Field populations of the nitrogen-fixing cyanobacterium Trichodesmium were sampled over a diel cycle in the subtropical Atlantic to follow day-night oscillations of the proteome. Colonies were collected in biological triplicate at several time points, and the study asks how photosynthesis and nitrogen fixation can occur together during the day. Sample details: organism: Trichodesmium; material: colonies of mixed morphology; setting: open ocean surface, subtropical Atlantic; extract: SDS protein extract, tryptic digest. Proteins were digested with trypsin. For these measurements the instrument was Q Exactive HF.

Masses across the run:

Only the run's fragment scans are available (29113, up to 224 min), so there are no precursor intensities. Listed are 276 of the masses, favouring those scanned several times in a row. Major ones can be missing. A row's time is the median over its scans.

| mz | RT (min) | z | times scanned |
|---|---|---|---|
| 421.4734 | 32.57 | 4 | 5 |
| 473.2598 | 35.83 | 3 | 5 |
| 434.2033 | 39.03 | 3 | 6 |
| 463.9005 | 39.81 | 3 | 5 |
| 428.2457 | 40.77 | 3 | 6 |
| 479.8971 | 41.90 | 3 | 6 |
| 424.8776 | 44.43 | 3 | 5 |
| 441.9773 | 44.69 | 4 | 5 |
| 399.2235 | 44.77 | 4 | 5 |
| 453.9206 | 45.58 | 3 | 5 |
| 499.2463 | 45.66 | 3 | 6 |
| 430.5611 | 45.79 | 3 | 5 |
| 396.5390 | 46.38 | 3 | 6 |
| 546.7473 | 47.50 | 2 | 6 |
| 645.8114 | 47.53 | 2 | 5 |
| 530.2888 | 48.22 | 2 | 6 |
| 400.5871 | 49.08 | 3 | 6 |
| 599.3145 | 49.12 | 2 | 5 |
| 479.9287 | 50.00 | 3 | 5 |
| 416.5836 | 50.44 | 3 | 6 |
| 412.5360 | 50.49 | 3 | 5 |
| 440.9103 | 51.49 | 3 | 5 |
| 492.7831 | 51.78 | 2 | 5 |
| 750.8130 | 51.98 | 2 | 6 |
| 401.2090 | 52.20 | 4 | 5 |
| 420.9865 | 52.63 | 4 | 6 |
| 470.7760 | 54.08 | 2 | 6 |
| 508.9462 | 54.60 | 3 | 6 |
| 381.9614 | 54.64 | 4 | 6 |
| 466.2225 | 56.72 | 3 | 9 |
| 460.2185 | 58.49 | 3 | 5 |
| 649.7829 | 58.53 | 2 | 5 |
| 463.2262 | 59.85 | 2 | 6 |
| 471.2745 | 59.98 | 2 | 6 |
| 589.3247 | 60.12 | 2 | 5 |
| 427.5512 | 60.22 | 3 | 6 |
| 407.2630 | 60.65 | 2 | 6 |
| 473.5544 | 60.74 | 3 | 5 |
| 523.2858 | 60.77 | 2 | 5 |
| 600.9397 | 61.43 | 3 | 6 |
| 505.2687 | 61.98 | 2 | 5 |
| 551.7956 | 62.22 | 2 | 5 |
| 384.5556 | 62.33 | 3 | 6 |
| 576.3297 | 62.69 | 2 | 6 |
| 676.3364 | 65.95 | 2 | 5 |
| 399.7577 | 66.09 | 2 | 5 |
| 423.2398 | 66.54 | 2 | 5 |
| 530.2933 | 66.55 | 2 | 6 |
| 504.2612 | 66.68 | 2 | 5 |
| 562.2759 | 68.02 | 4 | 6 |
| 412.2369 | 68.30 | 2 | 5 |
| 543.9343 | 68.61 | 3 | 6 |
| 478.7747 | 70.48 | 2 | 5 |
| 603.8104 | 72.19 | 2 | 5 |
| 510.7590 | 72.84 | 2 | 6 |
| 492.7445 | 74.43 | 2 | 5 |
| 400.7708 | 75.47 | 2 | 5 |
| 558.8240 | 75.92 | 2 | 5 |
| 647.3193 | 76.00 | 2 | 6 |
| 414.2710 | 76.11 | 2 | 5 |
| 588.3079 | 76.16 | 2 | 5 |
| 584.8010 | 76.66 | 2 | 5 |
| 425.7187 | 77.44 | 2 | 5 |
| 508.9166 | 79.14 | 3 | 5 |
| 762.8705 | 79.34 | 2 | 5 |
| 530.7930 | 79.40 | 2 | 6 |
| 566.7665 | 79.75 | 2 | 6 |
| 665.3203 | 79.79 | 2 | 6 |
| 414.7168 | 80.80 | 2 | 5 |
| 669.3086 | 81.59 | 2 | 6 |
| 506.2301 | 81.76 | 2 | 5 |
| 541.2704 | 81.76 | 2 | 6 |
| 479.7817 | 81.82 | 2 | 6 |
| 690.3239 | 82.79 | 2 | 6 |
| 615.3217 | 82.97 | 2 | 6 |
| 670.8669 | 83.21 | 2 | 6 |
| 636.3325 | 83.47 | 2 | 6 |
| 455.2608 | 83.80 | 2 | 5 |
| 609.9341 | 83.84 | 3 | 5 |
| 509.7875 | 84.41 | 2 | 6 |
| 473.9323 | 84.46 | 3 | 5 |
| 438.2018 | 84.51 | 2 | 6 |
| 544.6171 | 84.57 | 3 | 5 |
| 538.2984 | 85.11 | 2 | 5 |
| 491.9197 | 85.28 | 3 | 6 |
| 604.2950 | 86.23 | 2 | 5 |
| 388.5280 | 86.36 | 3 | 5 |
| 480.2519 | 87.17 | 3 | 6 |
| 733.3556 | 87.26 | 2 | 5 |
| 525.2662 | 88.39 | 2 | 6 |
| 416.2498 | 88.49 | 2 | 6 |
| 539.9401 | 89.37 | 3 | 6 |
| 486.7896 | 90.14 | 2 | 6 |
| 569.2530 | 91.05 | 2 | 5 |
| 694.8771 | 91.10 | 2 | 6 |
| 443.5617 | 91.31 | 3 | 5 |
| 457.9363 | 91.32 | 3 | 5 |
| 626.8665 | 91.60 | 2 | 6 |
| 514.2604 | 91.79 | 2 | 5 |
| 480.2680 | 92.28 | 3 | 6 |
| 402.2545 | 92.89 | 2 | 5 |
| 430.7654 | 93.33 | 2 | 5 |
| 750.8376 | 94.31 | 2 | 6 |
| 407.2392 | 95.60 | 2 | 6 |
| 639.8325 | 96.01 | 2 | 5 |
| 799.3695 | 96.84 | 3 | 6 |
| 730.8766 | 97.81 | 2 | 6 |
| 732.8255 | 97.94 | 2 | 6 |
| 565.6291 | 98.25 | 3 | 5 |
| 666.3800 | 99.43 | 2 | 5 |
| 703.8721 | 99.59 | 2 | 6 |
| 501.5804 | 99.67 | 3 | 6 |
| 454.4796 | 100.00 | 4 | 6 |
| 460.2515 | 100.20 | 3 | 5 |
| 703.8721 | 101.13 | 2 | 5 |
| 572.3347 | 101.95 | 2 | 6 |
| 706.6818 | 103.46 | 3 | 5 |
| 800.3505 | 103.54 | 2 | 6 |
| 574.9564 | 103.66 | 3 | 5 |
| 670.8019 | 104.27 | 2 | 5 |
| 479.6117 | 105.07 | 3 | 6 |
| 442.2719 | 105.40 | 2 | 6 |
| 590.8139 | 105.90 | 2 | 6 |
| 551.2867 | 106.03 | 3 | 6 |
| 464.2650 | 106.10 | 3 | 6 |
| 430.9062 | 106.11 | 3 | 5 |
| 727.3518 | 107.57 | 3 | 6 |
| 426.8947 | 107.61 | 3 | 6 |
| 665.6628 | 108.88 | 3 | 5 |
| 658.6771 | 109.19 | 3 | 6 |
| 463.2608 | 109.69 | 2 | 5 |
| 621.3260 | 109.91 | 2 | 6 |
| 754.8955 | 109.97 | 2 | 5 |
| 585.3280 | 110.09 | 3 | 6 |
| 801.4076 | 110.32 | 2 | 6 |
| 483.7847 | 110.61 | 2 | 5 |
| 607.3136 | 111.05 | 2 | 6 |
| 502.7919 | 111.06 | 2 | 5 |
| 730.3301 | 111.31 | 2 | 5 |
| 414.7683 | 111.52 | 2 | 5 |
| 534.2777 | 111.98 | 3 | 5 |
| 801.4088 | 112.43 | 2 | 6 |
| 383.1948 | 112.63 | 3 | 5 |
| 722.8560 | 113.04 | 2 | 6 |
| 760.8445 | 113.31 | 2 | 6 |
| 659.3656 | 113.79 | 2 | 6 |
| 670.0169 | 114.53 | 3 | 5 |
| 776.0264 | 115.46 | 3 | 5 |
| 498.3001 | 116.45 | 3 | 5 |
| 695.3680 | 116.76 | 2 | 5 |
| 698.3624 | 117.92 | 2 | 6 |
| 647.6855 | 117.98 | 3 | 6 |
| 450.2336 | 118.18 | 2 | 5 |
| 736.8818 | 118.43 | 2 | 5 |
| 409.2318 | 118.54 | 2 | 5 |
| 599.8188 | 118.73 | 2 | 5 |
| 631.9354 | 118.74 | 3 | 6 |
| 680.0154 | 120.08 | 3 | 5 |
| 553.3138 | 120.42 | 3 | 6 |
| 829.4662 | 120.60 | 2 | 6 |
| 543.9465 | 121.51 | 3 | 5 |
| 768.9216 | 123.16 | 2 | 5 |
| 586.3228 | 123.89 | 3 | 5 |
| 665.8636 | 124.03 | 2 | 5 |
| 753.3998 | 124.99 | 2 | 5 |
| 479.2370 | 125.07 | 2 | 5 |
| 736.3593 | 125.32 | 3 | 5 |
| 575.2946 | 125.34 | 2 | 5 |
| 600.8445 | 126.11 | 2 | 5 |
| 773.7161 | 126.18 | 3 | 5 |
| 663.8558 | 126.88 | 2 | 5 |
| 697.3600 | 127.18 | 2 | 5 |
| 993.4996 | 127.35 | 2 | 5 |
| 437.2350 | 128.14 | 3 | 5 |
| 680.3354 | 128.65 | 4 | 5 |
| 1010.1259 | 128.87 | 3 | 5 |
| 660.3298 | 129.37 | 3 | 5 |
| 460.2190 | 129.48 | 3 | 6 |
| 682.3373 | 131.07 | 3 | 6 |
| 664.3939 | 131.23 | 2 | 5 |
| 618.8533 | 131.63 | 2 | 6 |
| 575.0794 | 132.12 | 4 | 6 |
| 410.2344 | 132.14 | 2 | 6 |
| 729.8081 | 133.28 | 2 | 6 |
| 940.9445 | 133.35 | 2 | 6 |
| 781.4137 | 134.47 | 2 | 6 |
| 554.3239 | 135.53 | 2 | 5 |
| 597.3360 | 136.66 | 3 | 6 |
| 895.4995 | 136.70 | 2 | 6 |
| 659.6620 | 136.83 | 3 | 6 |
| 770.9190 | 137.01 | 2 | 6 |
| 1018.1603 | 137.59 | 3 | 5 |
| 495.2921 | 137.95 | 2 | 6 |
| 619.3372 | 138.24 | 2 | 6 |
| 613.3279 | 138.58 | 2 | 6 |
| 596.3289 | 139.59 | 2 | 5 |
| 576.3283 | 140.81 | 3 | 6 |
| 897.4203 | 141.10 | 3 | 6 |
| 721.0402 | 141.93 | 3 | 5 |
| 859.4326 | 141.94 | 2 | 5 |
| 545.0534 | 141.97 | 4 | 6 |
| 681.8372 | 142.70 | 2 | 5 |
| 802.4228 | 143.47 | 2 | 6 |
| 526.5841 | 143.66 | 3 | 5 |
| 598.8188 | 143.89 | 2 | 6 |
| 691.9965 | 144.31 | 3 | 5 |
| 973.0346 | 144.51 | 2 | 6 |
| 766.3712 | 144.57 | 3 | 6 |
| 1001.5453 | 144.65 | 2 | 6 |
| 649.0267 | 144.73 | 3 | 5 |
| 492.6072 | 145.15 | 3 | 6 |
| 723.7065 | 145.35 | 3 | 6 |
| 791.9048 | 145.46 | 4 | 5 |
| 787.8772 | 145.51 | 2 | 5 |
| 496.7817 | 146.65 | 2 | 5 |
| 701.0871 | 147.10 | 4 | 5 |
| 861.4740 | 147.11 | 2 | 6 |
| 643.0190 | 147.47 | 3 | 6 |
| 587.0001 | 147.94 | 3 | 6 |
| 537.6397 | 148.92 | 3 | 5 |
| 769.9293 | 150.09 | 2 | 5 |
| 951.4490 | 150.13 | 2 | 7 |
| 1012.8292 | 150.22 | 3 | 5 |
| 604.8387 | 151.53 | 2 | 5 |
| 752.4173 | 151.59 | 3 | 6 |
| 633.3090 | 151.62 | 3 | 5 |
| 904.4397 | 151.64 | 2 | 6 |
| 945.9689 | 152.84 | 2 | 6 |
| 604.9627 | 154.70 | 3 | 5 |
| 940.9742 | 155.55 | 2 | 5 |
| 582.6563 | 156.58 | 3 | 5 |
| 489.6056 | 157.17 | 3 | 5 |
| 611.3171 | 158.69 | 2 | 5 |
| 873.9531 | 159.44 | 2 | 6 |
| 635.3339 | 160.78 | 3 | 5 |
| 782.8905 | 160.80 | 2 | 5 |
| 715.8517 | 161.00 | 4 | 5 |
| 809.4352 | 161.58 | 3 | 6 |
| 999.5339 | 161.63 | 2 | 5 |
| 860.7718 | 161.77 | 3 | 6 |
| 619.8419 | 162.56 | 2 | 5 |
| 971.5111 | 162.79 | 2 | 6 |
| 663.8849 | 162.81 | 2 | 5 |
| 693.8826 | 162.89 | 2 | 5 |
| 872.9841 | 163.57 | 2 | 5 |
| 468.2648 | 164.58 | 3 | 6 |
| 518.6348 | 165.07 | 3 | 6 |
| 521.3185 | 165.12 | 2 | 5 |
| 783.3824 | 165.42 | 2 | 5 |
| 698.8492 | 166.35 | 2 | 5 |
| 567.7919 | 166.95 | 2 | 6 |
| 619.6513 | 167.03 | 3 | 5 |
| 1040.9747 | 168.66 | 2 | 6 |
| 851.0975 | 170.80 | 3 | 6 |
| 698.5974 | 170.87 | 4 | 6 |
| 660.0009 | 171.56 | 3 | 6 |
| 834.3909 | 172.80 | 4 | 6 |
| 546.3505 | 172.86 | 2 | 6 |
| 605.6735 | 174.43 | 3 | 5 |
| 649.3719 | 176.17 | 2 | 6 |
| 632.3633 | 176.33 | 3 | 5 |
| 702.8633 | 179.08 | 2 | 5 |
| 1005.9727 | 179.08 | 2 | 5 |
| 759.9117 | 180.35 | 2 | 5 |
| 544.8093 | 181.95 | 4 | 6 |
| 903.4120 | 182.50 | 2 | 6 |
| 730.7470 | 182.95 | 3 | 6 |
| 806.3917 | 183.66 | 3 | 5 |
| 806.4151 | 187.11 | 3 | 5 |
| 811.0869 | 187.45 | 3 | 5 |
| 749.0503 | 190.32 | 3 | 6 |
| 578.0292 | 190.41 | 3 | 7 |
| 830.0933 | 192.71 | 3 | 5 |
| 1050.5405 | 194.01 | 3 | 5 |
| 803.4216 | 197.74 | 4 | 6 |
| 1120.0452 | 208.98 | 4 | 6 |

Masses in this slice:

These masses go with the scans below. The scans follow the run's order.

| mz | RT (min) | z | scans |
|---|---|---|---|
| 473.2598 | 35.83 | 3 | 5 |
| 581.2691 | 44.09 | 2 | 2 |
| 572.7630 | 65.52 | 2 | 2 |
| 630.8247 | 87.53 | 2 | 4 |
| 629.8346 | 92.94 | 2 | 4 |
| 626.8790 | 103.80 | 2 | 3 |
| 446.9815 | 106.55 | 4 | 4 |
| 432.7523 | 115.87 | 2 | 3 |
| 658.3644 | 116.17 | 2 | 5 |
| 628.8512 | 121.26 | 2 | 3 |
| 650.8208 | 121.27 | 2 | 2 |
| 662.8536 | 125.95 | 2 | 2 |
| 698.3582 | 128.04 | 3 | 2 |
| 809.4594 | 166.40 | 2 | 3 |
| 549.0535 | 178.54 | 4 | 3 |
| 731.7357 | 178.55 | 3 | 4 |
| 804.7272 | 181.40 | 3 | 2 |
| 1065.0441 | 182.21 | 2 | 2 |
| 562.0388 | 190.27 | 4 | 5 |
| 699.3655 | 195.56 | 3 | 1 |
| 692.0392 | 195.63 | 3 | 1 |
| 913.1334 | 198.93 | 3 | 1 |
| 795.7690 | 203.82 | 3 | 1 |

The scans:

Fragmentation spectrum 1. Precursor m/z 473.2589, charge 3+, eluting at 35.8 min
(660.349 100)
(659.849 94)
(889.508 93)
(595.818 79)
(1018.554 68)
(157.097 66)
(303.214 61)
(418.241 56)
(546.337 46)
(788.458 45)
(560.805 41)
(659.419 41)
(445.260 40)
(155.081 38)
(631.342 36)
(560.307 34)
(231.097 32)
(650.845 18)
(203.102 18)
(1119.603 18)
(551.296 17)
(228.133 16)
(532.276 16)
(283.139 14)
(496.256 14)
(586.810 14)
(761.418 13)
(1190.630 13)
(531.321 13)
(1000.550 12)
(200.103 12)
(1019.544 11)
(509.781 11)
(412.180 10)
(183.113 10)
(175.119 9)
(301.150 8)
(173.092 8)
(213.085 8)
Labelled peaks: 303.214 (y2 +RK) | 418.241 (y3 +D) | 546.337 (y4 +K) | 659.419 (y5 +L) | 788.458 (y6 +E) | 889.508 (y7 +T) | 445.260 (y7++) | 1018.554 (y8 +E) | 509.781 (y8++) | 1119.603 (y9 +T) | 560.307 (y9++) | 1190.630 (y10 +A) | 595.818 (y10++) | 631.342 (y11++ +A) | 659.849 (y12++ +G) | 157.097 (b2 +VG) | 228.133 (b3 +A) | 551.296 (y9-H2O++) | 586.810 (y10-H2O++) | 650.845 (y12-H2O++) | 155.081 (internal AT-H2O) | 173.092 (internal AT) | 200.103 (internal GAA) | 203.102 (internal TE-CO) | 213.085 (internal TE-H2O) | 231.097 (internal TE) | 301.150 (internal GAAT) | 560.805 (y9++ 13C) | 660.349 (y12++ 13C)
Peptide matches:
1. VGAATETELKDRK (confidence 0.99)

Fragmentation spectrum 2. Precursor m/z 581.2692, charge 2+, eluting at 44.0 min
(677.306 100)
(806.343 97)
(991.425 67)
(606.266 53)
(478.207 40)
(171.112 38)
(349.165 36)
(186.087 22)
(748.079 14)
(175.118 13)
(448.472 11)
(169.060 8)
Labelled peaks: 175.118 (y1 +R) | 349.165 (y2 +C[+71.0371]) | 478.207 (y3 +E) | 606.266 (y4 +Q) | 677.306 (y5 +A) | 806.343 (y6 +E) | 991.425 (y8 +GQ) | 171.112 (b2 +GL) | 186.087 (internal GQ)
Peptide matches:
1. GLGQEAQEC[+71.0371]R (confidence 0.90)

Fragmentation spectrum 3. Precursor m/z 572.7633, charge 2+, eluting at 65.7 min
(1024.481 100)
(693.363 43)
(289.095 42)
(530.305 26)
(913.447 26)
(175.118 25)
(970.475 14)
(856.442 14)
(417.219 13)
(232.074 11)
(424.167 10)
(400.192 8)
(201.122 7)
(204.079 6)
Labelled peaks: 175.118 (y1 +R) | 417.219 (y3 +NQ) | 530.305 (y4 +I) | 693.363 (y5 +Y) | 856.442 (y6 +Y) | 289.095 (b3 +C[+57.0215]GA) | 400.192 (y3-NH3)
Peptide matches:
1. C[+57.0215]GAYYINQR (confidence 0.98)

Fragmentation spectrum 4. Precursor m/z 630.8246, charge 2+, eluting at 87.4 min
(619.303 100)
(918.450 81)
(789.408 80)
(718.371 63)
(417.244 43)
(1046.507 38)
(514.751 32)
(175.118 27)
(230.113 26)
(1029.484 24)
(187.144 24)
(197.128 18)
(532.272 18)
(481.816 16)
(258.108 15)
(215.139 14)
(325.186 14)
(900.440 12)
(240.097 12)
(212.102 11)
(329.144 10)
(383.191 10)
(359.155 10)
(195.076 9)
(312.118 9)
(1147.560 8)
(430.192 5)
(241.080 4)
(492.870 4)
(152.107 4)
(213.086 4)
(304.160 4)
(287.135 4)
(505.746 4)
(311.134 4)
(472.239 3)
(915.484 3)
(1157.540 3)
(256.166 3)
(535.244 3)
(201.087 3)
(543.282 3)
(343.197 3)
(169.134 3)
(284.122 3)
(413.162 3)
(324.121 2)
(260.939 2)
Labelled peaks: 175.118 (y1 +R) | 304.160 (y2 +E) | 417.244 (y3 +L) | 532.272 (y4 +D) | 619.303 (y5 +S) | 718.371 (y6 +V) | 789.408 (y7 +A) | 918.450 (y8 +E) | 1046.507 (y9 +Q) | 1147.560 (y10 +T) | 215.139 (b2 +LT) | 343.197 (b3 +Q) | 472.239 (b4 +E) | 287.135 (y2-NH3) | 900.440 (y8-H2O) | 1029.484 (y9-NH3) | 514.751 (y9-H2O++) | 197.128 (b2-H2O) | 325.186 (b3-H2O) | 187.144 (a2) | 201.087 (internal EA) | 212.102 (internal TQ-H2O) | 230.113 (internal TQ) | 240.097 (internal QE-H2O) | 258.108 (internal QE) | 311.134 (internal QEA-H2O) | 329.144 (internal QEA) | 359.155 (internal TQE) | 430.192 (internal TQEA)
Peptide matches:
1. LTQEAVSDLER (confidence 0.99)

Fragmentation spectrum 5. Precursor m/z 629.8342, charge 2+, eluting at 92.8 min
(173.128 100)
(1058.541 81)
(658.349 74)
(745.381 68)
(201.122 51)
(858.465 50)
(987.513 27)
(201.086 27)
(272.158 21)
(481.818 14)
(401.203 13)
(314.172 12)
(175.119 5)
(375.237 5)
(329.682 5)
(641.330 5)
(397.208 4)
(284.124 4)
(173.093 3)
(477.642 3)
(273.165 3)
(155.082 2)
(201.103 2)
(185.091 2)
Labelled peaks: 175.119 (y1 +R) | 375.237 (y3 +IS) | 658.349 (y6 +PGE) | 329.682 (y6++) | 745.381 (y7 +S) | 858.465 (y8 +L) | 987.513 (y9 +E) | 1058.541 (y10 +A) | 201.122 (b2 +TV) | 272.158 (b3 +A) | 401.203 (b4 +E) | 641.330 (y6-NH3) | 173.128 (a2) | 155.082 (internal PG) | 173.093 (internal AE-CO) | 185.091 (internal SP) | 201.086 (internal AE) | 284.124 (internal PGE) | 314.172 (internal AEL) | 397.208 (internal PGEI)
Peptide matches:
1. TVAELSPGEISR (confidence 0.99)

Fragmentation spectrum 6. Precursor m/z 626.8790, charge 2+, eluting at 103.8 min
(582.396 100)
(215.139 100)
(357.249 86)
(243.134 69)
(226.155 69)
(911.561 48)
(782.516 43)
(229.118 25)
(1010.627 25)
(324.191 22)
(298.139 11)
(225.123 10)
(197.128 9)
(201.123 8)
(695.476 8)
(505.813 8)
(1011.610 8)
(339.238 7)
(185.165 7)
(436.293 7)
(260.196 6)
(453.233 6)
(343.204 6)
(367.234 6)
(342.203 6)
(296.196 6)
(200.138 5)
Labelled peaks: none
Peptide matches: no confident match

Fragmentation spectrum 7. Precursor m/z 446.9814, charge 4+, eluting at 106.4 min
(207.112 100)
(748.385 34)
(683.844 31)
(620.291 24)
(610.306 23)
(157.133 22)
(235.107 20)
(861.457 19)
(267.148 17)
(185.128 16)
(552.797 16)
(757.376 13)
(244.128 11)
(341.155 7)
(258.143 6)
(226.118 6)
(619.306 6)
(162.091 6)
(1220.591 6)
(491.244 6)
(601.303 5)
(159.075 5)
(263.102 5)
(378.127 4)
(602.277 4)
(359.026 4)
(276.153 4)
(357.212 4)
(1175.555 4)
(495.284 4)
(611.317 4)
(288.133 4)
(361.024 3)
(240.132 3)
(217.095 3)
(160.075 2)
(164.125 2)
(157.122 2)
Labelled peaks: 276.153 (y2 +EK) | 491.244 (y4 +NT) | 620.291 (y5 +E) | 748.385 (y6 +K) | 861.457 (y7 +I) | 495.284 (y8++ +K) | 552.797 (y9++ +D) | 610.306 (y10++ +D) | 683.844 (y11++ +F) | 757.376 (y12++ +F) | 185.128 (b2 +IA) | 258.143 (y2-H2O) | 602.277 (y5-H2O) | 601.303 (y10-H2O++) | 157.133 (a2) | 159.075 (internal AS) | 207.112 (internal SF-CO) | 217.095 (internal SF-H2O) | 235.107 (internal SF) | 244.128 (internal DK) | 263.102 (internal FD) | 357.212 (internal DKI) | 378.127 (internal FDD)
Peptide matches:
1. IASFFDDKIKENTEK (confidence 0.99)

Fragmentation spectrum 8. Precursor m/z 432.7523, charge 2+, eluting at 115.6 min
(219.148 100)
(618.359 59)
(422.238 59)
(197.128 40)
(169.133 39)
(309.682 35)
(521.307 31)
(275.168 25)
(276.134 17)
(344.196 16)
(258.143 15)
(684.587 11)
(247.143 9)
Labelled peaks: 275.168 (y2 +QK) | 422.238 (y3 +F) | 521.307 (y4 +V) | 618.359 (y5 +P) | 309.682 (y5++) | 247.143 (b2 +VF) | 344.196 (b3 +P) | 258.143 (y2-NH3) | 219.148 (a2) | 169.133 (internal PV-CO) | 197.128 (internal PV) | 276.134 (internal FQ)
Peptide matches:
1. VFPVFQK (confidence 0.70)
2. another sequence or form (confidence 0.30)

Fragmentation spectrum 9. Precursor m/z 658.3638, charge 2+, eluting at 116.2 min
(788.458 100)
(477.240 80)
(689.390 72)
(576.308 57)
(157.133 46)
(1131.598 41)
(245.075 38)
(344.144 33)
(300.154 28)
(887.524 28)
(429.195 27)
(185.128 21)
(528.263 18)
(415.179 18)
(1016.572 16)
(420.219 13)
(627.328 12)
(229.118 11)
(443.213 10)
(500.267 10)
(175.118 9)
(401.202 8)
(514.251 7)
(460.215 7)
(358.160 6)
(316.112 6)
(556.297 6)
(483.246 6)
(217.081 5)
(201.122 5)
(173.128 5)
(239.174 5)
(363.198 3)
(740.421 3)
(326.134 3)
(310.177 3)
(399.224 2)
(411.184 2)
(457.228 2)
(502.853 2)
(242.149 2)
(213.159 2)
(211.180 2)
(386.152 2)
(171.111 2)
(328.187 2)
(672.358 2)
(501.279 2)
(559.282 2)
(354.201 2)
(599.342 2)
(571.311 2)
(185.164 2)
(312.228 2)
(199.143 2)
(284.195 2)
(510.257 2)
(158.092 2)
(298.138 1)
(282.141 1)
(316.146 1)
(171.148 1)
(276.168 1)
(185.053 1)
Labelled peaks: 175.118 (y1 +R) | 276.168 (y2 +T) | 363.198 (y3 +S) | 420.219 (y4 +G) | 477.240 (y5 +G) | 576.308 (y6 +V) | 689.390 (y7 +L) | 788.458 (y8 +V) | 887.524 (y9 +V) | 1016.572 (y10 +E) | 1131.598 (y11 +D) | 185.128 (b2 +AI) | 300.154 (b3 +D) | 429.195 (b4 +E) | 528.263 (b5 +V) | 627.328 (b6 +V) | 740.421 (b7 +L) | 158.092 (y1-NH3) | 460.215 (y5-NH3) | 559.282 (y6-NH3) | 672.358 (y7-NH3) | 282.141 (b3-H2O) | 411.184 (b4-H2O) | 510.257 (b5-H2O) | 157.133 (a2) | 401.202 (a4) | 500.267 (a5) | 599.342 (a6) | 171.148 (internal VV-CO) | 185.164 (internal VL-CO) | 199.143 (internal VV) | 201.122 (internal ID-CO) | 213.159 (internal VL) | 217.081 (internal DE-CO) | 229.118 (internal ID) | 245.075 (internal DE) | 310.177 (internal EVV-H2O) | 312.228 (internal VVL) | 326.134 (internal DEV-H2O) | 328.187 (internal EVV) | 344.144 (internal DEV) | 358.160 (internal IDE) | 443.213 (internal DEVV) | 457.228 (internal IDEV)
Peptide matches:
1. AIDEVVLVGGSTR (confidence 0.99)

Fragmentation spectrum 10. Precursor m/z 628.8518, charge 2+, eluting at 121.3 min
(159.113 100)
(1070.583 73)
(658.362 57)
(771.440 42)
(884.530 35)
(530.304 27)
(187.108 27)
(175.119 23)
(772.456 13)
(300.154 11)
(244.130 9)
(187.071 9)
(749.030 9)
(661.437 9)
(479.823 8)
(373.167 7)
Labelled peaks: 175.119 (y1 +R) | 530.304 (y4 +NQI) | 658.362 (y5 +Q) | 771.440 (y6 +L) | 884.530 (y7 +L) | 1070.583 (y9 +GE) | 187.108 (b2 +SV) | 244.130 (b3 +G) | 373.167 (b4 +E) | 159.113 (a2) | 187.071 (internal GE) | 300.154 (internal GEL)
Peptide matches:
1. SVGELLQNQIR (confidence 0.99)

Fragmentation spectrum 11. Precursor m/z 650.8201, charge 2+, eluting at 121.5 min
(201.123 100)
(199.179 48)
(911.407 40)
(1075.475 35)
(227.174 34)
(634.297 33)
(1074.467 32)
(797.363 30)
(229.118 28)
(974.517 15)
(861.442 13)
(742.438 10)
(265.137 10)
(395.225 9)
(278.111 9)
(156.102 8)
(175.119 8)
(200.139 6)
Labelled peaks: 175.119 (y1 +R) | 634.297 (y5) | 797.363 (y6 +Y) | 911.407 (y7 +N) | 1074.467 (y8 +Y) | 227.174 (b2 +LL) | 199.179 (a2) | 278.111 (internal YN) | 1075.475 (y8 13C)
Peptide matches:
1. LLYNYGVC[+57.0215]E[+14.0157]R (confidence 0.85)
2. another sequence or form (confidence 0.15)

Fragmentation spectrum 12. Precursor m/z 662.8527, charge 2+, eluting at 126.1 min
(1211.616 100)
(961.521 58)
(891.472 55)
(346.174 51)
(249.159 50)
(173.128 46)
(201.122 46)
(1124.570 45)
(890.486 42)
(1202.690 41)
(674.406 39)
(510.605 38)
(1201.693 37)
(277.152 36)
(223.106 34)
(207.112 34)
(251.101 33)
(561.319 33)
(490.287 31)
Labelled peaks: 490.287 (y4) | 561.319 (y5 +A) | 674.406 (y6 +L) | 890.486 (y8 +TD) | 961.521 (y9 +A) | 1124.570 (y10 +Y) | 1211.616 (y11 +S) | 201.122 (b2 +LS) | 346.174 (b3-H2O) | 173.128 (a2) | 223.106 (internal SY-CO) | 251.101 (internal SY)
Peptide matches:
1. LSYATDLATIEK (confidence 0.50)
2. ISYATDLATIEK (confidence 0.50)

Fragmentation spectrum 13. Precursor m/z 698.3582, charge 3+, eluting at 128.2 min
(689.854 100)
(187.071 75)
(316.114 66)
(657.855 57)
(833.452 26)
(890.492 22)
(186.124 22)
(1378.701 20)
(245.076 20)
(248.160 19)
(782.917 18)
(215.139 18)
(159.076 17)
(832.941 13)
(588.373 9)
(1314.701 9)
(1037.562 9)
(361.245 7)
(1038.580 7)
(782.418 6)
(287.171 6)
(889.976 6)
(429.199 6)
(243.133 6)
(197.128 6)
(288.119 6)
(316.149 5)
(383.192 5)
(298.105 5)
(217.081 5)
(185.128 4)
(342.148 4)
Labelled peaks: none
Peptide matches: none found

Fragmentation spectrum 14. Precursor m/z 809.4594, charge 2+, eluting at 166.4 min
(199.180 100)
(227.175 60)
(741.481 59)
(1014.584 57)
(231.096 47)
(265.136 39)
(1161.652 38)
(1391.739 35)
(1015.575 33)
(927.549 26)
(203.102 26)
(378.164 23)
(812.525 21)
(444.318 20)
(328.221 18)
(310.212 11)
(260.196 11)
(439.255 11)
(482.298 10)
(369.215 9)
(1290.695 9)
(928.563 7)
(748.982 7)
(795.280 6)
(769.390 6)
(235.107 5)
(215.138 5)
Labelled peaks: 260.196 (y2 +LK) | 444.318 (y4 +AI) | 741.481 (y7 +PTV) | 812.525 (y8 +A) | 927.549 (y9 +D) | 1014.584 (y10 +S) | 1161.652 (y11 +F) | 1290.695 (y12 +E) | 1391.739 (y13 +T) | 227.175 (b2 +II) | 328.221 (b3 +T) | 310.212 (b3-H2O) | 439.255 (b4-H2O) | 199.180 (a2) | 203.102 (internal TE-CO) | 215.138 (internal IT) | 231.096 (internal TE) | 235.107 (internal FS) | 369.215 (internal APTV) | 378.164 (internal TEF) | 482.298 (internal PTVAI)
Peptide matches:
1. IITEFSDAPTVAILK (confidence 0.99)

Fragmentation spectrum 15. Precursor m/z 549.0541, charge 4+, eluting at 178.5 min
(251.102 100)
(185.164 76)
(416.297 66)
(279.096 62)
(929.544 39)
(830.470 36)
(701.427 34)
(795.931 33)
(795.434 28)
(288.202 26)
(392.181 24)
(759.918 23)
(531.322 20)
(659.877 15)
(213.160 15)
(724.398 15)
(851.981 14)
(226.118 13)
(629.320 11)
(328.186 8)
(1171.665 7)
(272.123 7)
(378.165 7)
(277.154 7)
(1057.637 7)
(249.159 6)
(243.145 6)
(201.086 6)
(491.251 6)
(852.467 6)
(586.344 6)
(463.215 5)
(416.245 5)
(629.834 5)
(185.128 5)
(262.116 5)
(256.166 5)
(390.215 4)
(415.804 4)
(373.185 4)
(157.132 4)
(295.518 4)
Labelled peaks: 416.297 (y3 +LRK) | 531.322 (y4 +D) | 701.427 (y6 +GI) | 830.470 (y7 +E) | 929.544 (y8 +V) | 1057.637 (y9 +K) | 1171.665 (y10 +N) | 586.344 (y10++) | 659.877 (y11++ +F) | 724.398 (y12++ +E) | 759.918 (y13++ +A) | 795.434 (y14++ +A) | 851.981 (y15++ +L) | 213.160 (b2 +IV) | 328.186 (b3 +D) | 491.251 (b4 +Y) | 185.164 (a2) | 157.132 (internal LA-CO) | 185.128 (internal LA) | 201.086 (internal AE) | 243.145 (internal NK) | 249.159 (internal YL-CO) | 251.102 (internal DY-CO) | 256.166 (internal LAA) | 262.116 (internal FN) | 272.123 (internal AAE) | 277.154 (internal YL) | 279.096 (internal DY) | 378.165 (internal VDY) | 390.215 (internal FNK) | 392.181 (internal DYL) | 463.215 (internal DYLA) | 795.931 (y14++ 13C)
Peptide matches:
1. IVDYLAAEFNKVEGIDLRK (confidence 0.99)

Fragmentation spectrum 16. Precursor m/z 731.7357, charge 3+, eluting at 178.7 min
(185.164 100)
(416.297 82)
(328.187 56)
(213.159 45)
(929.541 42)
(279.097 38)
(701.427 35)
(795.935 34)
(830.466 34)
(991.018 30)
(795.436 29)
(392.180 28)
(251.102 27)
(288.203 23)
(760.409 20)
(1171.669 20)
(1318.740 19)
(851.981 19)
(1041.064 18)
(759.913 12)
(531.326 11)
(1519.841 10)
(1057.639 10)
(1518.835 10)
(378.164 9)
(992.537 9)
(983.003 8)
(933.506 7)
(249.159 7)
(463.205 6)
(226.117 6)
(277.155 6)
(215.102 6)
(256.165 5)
The same neutral mass as scan 15, at another charge and at about the same time. Recurring here: scan 15's y6, y7, y8, y9, y10, y13++, y14++ and y15++.
Labelled peaks: 416.297 (y3 +LRK) | 531.326 (y4 +D) | 701.427 (y6 +GI) | 830.466 (y7 +E) | 929.541 (y8 +V) | 1057.639 (y9 +K) | 1171.669 (y10 +N) | 1318.740 (y11 +F) | 1518.835 (y13 +AE) | 759.913 (y13++) | 795.436 (y14++ +A) | 851.981 (y15++ +L) | 933.506 (y16++ +Y) | 991.018 (y17++ +D) | 213.159 (b2 +IV) | 328.187 (b3 +D) | 185.164 (a2) | 215.102 (internal VD) | 249.159 (internal YL-CO) | 251.102 (internal DY-CO) | 256.165 (internal LAA) | 277.155 (internal YL) | 279.097 (internal DY) | 378.164 (internal VDY) | 392.180 (internal DYL) | 760.409 (y13++ 13C) | 795.935 (y14++ 13C) | 1519.841 (y13 13C)
Peptide matches:
1. IVDYLAAEFNKVEGIDLRK (confidence 0.99)

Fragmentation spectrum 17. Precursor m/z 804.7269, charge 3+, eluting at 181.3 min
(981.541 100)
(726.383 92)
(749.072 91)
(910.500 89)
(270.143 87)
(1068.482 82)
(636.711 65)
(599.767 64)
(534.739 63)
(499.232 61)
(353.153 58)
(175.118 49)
Labelled peaks: 726.383 (y6) | 910.500 (y8 +AL) | 981.541 (y9 +A) | 353.153 (b4) | 499.232 (b11++) | 1068.482 (b12 +A) | 534.739 (b12++)
Peptide matches:
1. ASGHPGGFASQAEAYAALVM[+15.9949]LGYK (confidence 0.90)

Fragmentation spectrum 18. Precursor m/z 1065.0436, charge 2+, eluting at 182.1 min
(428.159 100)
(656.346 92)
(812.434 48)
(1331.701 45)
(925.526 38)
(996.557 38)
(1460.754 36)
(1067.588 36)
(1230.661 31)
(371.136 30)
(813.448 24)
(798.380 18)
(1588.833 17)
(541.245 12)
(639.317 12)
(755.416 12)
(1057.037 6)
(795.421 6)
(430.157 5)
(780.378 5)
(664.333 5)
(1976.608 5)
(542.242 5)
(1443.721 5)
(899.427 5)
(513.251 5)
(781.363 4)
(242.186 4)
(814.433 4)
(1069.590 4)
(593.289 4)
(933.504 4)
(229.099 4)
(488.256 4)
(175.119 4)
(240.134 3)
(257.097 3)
Labelled peaks: 175.119 (y1 +R) | 488.256 (y5) | 656.346 (y7 +PA) | 755.416 (y8 +V) | 812.434 (y9 +G) | 925.526 (y10 +L) | 996.557 (y11 +A) | 1067.588 (y12 +A) | 1230.661 (y13 +Y) | 1331.701 (y14 +T) | 1460.754 (y15 +E) | 1588.833 (y16 +K) | 257.097 (b2 +C[+39.9949]L) | 371.136 (b3 +N) | 428.159 (b4 +G) | 541.245 (b5 +L) | 798.380 (b7 +KE) | 899.427 (b8 +T) | 639.317 (y7-NH3) | 795.421 (y9-NH3) | 1443.721 (y15-NH3) | 780.378 (b7-H2O) | 781.363 (b7-NH3) | 229.099 (a2) | 513.251 (a5) | 242.186 (internal LK)
Peptide matches:
1. C[+39.9949]LNGLKETYAALGVPAGNAAR (confidence 0.75)
2. another sequence or form (confidence 0.25)

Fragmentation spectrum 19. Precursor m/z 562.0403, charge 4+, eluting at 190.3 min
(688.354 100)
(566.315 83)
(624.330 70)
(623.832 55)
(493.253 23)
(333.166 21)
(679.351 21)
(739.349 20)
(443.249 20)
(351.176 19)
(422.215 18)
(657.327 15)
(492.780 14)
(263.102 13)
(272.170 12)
Labelled peaks: 272.170 (y2 +PR) | 443.249 (y7++) | 492.780 (y8++ +V) | 566.315 (y9++ +F) | 623.832 (y10++ +D) | 688.354 (y11++ +E) | 351.176 (b3 +NVH) | 422.215 (b4 +A) | 493.253 (b5 +A) | 679.351 (y11-H2O++) | 333.166 (b3-H2O) | 739.349 (b7-H2O) | 263.102 (internal DF) | 624.330 (y10++ 13C)
Peptide matches:
1. NVHAAYTLEDFVQSLERPR (confidence 0.99)

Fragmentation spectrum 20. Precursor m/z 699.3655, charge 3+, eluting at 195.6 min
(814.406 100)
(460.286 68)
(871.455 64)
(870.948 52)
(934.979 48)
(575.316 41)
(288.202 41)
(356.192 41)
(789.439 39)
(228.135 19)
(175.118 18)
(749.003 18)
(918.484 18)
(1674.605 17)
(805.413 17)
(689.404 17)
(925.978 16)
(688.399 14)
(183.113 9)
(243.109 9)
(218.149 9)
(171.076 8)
Labelled peaks: 175.118 (y1 +R) | 460.286 (y4 +LAT) | 575.316 (y5 +D) | 688.399 (y6 +I) | 789.439 (y7 +T) | 918.484 (y8 +E) | 814.406 (y15++) | 870.948 (y16++ +I) | 934.979 (y17++ +Q) | 228.135 (b2 +LN) | 356.192 (b3 +Q) | 805.413 (y15-H2O++) | 925.978 (y17-H2O++) | 243.109 (internal NQ) | 871.455 (y16++ 13C)
Peptide matches:
1. LNQIGSLSETLETIDLATR with a sodium ion in place of a proton (+21.982 Da); the site is not settled (confidence 0.90)

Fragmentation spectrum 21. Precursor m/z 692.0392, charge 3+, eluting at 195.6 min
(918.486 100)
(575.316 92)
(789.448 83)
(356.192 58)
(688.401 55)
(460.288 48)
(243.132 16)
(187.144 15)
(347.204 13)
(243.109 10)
Against scan 20, the neutral mass is about 21.98 Da lighter. Recurring here: scan 20's b3, y4, y5, y6, y7 and y8.
Labelled peaks: 347.204 (y3 +ATR) | 460.288 (y4 +L) | 575.316 (y5 +D) | 688.401 (y6 +I) | 789.448 (y7 +T) | 918.486 (y8 +E) | 356.192 (b3 +LNQ) | 243.109 (internal NQ) | 243.132 (internal LE)
Peptide matches:
1. LNQIGSLSETLETIDLATR (confidence 0.90)

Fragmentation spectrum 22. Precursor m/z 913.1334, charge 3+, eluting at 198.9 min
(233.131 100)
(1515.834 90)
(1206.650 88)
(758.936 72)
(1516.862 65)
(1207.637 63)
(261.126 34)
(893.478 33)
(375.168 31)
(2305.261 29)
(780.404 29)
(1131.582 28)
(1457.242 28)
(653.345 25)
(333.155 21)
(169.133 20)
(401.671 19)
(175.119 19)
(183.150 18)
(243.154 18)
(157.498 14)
Labelled peaks: 175.119 (y1 +R) | 780.404 (y6) | 893.478 (y7 +I) | 1206.650 (y10 +AEI) | 1515.834 (y13 +PLV) | 261.126 (b2 +M[+15.9949]I) | 375.168 (b3 +N) | 233.131 (a2) | 333.155 (internal ANF)
Peptide matches:
1. M[+15.9949]INANFLADTDPLVAEIIQKEYGR (confidence 0.75)
2. M[+15.9949]INANFLADTDPLVAELIQKEYGR (confidence 0.10)

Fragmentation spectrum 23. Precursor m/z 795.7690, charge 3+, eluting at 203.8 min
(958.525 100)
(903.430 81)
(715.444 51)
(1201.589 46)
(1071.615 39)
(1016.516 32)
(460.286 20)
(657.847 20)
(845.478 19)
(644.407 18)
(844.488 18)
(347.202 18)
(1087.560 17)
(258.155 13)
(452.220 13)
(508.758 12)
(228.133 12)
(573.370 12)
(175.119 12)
Labelled peaks: none
Peptide matches: unassigned

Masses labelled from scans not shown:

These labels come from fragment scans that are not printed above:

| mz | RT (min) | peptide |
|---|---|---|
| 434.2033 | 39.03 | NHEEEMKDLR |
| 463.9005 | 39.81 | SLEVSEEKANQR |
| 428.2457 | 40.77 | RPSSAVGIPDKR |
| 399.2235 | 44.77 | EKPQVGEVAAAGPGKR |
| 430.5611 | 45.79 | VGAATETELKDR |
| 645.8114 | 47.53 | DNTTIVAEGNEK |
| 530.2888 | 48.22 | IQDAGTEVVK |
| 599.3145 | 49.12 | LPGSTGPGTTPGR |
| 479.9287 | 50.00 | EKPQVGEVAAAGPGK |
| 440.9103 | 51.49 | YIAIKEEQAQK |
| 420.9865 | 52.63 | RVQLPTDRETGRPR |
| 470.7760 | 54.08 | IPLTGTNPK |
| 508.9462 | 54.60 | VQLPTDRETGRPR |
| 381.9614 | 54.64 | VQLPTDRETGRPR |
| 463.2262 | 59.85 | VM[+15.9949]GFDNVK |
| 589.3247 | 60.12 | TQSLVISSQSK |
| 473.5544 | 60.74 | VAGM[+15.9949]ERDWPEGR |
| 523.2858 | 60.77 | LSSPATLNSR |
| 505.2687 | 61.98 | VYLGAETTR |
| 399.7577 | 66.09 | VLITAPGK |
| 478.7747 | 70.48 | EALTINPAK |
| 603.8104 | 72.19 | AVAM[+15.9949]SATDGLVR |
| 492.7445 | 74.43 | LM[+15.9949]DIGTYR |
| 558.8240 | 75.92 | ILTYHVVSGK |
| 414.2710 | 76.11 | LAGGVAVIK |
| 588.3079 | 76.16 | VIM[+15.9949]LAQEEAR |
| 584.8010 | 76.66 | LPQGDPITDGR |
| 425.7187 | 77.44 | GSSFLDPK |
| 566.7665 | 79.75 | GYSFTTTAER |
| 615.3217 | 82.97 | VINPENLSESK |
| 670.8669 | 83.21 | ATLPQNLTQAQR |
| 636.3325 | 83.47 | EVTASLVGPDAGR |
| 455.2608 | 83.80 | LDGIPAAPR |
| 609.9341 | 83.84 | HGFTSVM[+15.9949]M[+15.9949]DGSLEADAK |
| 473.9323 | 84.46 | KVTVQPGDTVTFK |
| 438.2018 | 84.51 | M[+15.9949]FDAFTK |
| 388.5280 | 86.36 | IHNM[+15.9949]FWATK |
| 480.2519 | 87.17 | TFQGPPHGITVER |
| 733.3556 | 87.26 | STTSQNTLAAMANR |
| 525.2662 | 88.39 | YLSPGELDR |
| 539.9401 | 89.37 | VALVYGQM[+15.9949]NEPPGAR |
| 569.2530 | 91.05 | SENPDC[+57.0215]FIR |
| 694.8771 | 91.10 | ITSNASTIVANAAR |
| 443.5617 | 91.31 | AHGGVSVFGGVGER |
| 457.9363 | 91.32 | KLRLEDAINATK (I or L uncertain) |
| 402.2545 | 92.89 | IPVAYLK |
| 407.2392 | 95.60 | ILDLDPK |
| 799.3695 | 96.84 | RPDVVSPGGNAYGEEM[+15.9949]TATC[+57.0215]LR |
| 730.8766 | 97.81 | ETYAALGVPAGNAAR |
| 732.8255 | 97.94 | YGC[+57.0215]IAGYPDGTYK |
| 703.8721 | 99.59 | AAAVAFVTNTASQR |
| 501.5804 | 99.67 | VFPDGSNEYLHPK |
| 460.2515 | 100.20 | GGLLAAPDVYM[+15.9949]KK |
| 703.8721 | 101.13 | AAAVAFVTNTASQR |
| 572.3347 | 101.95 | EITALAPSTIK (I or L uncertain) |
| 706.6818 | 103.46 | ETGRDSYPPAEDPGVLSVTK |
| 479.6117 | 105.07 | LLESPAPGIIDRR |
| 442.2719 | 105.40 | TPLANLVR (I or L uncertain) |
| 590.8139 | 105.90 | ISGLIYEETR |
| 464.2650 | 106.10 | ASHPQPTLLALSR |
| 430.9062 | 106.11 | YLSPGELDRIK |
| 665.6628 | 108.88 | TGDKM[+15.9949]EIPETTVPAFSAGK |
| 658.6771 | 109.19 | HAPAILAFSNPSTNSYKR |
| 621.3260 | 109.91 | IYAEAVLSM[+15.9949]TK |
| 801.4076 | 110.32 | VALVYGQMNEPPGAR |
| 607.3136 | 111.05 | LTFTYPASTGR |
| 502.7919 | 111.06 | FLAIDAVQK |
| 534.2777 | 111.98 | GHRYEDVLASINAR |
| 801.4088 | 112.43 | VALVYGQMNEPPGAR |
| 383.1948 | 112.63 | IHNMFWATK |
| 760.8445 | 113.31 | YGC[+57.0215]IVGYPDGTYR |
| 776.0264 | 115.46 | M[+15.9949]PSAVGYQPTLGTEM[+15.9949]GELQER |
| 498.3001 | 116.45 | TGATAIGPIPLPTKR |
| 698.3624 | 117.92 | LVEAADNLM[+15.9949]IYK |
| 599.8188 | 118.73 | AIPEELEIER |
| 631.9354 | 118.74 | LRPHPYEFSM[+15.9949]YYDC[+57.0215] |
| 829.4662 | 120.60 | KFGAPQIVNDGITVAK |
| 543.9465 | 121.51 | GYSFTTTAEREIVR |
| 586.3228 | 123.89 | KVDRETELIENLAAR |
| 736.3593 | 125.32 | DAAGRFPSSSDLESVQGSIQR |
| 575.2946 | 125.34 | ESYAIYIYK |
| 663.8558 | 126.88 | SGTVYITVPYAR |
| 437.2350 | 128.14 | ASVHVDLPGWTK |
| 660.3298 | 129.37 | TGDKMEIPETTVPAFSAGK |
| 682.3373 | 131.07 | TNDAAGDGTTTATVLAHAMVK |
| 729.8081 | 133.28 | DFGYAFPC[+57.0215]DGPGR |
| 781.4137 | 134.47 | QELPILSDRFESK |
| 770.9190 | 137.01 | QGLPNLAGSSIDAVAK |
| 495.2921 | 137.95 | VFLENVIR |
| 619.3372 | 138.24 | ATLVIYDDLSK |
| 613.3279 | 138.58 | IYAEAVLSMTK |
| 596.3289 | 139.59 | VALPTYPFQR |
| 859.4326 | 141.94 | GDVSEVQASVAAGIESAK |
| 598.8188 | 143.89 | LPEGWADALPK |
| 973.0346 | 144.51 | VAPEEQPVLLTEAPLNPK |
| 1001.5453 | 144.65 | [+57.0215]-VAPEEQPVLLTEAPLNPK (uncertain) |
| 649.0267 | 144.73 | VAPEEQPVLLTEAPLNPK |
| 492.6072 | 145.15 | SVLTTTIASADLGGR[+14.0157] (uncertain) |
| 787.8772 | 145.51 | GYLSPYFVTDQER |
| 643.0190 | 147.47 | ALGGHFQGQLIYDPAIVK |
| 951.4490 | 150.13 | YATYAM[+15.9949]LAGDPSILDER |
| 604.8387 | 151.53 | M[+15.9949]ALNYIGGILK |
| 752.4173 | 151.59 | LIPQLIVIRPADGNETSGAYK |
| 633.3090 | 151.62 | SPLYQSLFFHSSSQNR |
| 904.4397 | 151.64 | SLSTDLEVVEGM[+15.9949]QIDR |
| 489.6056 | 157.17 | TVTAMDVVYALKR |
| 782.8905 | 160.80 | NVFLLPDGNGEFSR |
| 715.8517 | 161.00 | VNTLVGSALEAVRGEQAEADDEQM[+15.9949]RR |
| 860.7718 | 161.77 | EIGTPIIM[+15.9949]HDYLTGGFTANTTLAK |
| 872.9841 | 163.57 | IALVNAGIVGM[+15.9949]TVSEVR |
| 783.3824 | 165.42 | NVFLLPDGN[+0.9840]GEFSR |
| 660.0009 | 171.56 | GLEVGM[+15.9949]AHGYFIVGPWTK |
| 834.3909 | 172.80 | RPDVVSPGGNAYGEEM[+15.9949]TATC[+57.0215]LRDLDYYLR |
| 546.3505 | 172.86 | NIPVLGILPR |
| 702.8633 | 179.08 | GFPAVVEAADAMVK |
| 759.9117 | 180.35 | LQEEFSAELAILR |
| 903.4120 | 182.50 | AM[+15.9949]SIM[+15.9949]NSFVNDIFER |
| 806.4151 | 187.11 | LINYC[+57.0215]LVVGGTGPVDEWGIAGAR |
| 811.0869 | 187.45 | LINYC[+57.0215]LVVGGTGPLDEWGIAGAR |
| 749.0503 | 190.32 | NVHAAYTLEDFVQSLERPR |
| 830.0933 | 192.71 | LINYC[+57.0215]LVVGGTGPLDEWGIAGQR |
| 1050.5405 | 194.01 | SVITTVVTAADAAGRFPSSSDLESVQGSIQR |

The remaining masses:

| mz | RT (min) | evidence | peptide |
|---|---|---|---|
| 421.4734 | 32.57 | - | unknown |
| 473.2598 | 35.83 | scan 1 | VGAATETELKDRK |
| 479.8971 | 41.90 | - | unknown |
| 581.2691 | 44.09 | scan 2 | GLGQEAQEC[+71.0371]R |
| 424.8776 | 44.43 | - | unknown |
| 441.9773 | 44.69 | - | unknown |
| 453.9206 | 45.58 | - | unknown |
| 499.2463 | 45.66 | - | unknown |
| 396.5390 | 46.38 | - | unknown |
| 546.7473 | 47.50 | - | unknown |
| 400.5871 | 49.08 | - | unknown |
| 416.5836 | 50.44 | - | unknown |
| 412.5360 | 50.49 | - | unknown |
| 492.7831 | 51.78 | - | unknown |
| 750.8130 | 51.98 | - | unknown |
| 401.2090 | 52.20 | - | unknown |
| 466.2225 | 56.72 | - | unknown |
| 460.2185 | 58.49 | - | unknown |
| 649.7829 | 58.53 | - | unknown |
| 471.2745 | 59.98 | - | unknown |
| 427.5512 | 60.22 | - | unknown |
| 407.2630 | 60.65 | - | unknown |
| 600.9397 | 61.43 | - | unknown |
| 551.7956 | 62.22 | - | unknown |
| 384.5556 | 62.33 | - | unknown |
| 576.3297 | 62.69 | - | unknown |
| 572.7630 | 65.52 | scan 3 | C[+57.0215]GAYYINQR |
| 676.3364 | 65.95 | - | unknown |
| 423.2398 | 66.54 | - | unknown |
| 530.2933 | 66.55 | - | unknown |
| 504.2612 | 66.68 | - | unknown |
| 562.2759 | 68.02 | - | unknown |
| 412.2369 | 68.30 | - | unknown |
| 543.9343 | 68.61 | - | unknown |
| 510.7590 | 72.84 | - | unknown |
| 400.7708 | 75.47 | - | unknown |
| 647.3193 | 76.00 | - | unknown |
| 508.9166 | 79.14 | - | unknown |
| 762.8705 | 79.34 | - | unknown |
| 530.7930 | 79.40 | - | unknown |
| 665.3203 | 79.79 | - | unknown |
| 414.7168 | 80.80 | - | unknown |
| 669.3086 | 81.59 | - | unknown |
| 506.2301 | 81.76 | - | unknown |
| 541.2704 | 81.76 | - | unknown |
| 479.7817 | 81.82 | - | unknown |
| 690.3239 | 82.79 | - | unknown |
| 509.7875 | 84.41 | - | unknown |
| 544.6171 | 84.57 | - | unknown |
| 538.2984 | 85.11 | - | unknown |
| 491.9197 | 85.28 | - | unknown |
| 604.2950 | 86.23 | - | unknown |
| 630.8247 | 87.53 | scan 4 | LTQEAVSDLER |
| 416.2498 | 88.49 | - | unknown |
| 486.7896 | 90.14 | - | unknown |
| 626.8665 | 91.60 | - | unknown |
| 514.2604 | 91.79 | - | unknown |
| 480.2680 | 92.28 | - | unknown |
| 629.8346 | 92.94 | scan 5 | TVAELSPGEISR |
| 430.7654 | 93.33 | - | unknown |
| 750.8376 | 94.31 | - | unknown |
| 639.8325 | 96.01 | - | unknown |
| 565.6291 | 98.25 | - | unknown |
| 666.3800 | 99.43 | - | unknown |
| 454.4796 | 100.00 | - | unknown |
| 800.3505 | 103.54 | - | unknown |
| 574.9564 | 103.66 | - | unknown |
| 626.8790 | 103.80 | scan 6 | unknown |
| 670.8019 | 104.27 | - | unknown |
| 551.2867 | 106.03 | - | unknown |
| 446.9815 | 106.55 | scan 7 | IASFFDDKIKENTEK |
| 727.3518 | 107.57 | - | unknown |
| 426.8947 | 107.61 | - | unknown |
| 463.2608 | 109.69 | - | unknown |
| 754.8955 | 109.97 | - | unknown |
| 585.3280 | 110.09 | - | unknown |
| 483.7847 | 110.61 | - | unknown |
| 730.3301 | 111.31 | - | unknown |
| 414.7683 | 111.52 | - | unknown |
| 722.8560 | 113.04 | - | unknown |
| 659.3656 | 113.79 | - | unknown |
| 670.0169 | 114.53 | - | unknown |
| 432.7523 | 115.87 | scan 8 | VFPVFQK (uncertain) |
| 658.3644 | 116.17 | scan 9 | AIDEVVLVGGSTR |
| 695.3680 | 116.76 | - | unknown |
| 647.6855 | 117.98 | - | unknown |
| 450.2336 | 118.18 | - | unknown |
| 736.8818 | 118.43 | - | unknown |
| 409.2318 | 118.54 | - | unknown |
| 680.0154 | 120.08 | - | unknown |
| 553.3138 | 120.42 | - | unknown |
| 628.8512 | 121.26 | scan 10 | SVGELLQNQIR |
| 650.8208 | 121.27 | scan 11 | LLYNYGVC[+57.0215]E[+14.0157]R |
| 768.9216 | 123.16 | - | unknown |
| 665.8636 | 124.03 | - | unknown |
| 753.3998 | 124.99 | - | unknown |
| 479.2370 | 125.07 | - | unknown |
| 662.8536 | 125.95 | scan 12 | LSYATDLATIEK (I or L uncertain) |
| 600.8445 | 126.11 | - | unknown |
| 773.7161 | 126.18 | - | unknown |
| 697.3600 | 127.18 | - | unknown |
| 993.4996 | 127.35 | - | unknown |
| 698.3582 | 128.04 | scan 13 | unknown |
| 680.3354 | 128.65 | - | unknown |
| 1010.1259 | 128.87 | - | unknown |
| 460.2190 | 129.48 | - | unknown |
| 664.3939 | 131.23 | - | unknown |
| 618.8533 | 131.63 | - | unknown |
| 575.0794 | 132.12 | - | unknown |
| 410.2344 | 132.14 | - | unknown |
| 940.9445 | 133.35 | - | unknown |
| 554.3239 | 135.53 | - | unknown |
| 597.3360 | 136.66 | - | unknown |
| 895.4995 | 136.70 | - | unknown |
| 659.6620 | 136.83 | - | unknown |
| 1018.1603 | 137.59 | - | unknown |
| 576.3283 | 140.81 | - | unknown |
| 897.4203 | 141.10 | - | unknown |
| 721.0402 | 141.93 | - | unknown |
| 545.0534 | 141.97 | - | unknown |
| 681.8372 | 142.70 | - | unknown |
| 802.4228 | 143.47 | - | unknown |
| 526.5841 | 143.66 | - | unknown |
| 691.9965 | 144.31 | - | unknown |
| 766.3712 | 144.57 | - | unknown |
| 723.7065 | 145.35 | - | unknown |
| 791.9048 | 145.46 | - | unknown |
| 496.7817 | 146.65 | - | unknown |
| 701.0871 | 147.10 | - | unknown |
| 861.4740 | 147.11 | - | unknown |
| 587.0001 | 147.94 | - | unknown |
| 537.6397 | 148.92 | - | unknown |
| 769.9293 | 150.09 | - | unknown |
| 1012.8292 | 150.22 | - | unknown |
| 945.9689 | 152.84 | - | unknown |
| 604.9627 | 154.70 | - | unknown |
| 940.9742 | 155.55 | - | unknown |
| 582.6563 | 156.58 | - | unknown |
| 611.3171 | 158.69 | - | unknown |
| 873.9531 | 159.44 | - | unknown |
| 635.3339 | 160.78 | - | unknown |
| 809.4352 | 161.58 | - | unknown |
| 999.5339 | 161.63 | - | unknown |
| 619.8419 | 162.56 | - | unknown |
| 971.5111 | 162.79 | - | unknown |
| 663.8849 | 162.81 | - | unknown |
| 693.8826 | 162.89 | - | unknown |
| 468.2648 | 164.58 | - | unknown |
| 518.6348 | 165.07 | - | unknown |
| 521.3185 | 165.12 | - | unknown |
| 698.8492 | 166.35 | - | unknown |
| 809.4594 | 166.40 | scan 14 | IITEFSDAPTVAILK |
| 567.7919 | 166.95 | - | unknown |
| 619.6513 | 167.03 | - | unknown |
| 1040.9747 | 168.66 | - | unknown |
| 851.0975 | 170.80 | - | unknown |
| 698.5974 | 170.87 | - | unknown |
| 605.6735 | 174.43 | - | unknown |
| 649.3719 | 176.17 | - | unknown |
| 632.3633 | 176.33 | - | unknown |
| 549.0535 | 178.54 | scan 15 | IVDYLAAEFNKVEGIDLRK |
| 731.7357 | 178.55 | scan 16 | IVDYLAAEFNKVEGIDLRK |
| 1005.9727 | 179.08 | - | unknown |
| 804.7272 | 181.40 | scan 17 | ASGHPGGFASQAEAYAALVM[+15.9949]LGYK |
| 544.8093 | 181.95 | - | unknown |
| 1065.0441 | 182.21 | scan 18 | C[+39.9949]LNGLKETYAALGVPAGNAAR (uncertain) |
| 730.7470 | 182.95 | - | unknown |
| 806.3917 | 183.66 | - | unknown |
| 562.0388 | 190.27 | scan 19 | NVHAAYTLEDFVQSLERPR |
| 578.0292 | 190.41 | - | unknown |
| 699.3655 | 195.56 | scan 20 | LNQIGSLSETLETIDLATR with a sodium ion in place of a proton (+21.982 Da) (unlocalised) |
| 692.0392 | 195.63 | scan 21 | LNQIGSLSETLETIDLATR |
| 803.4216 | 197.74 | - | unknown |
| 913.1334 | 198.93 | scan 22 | M[+15.9949]INANFLADTDPLVAEIIQKEYGR (I or L uncertain) |
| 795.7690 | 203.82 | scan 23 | unknown |
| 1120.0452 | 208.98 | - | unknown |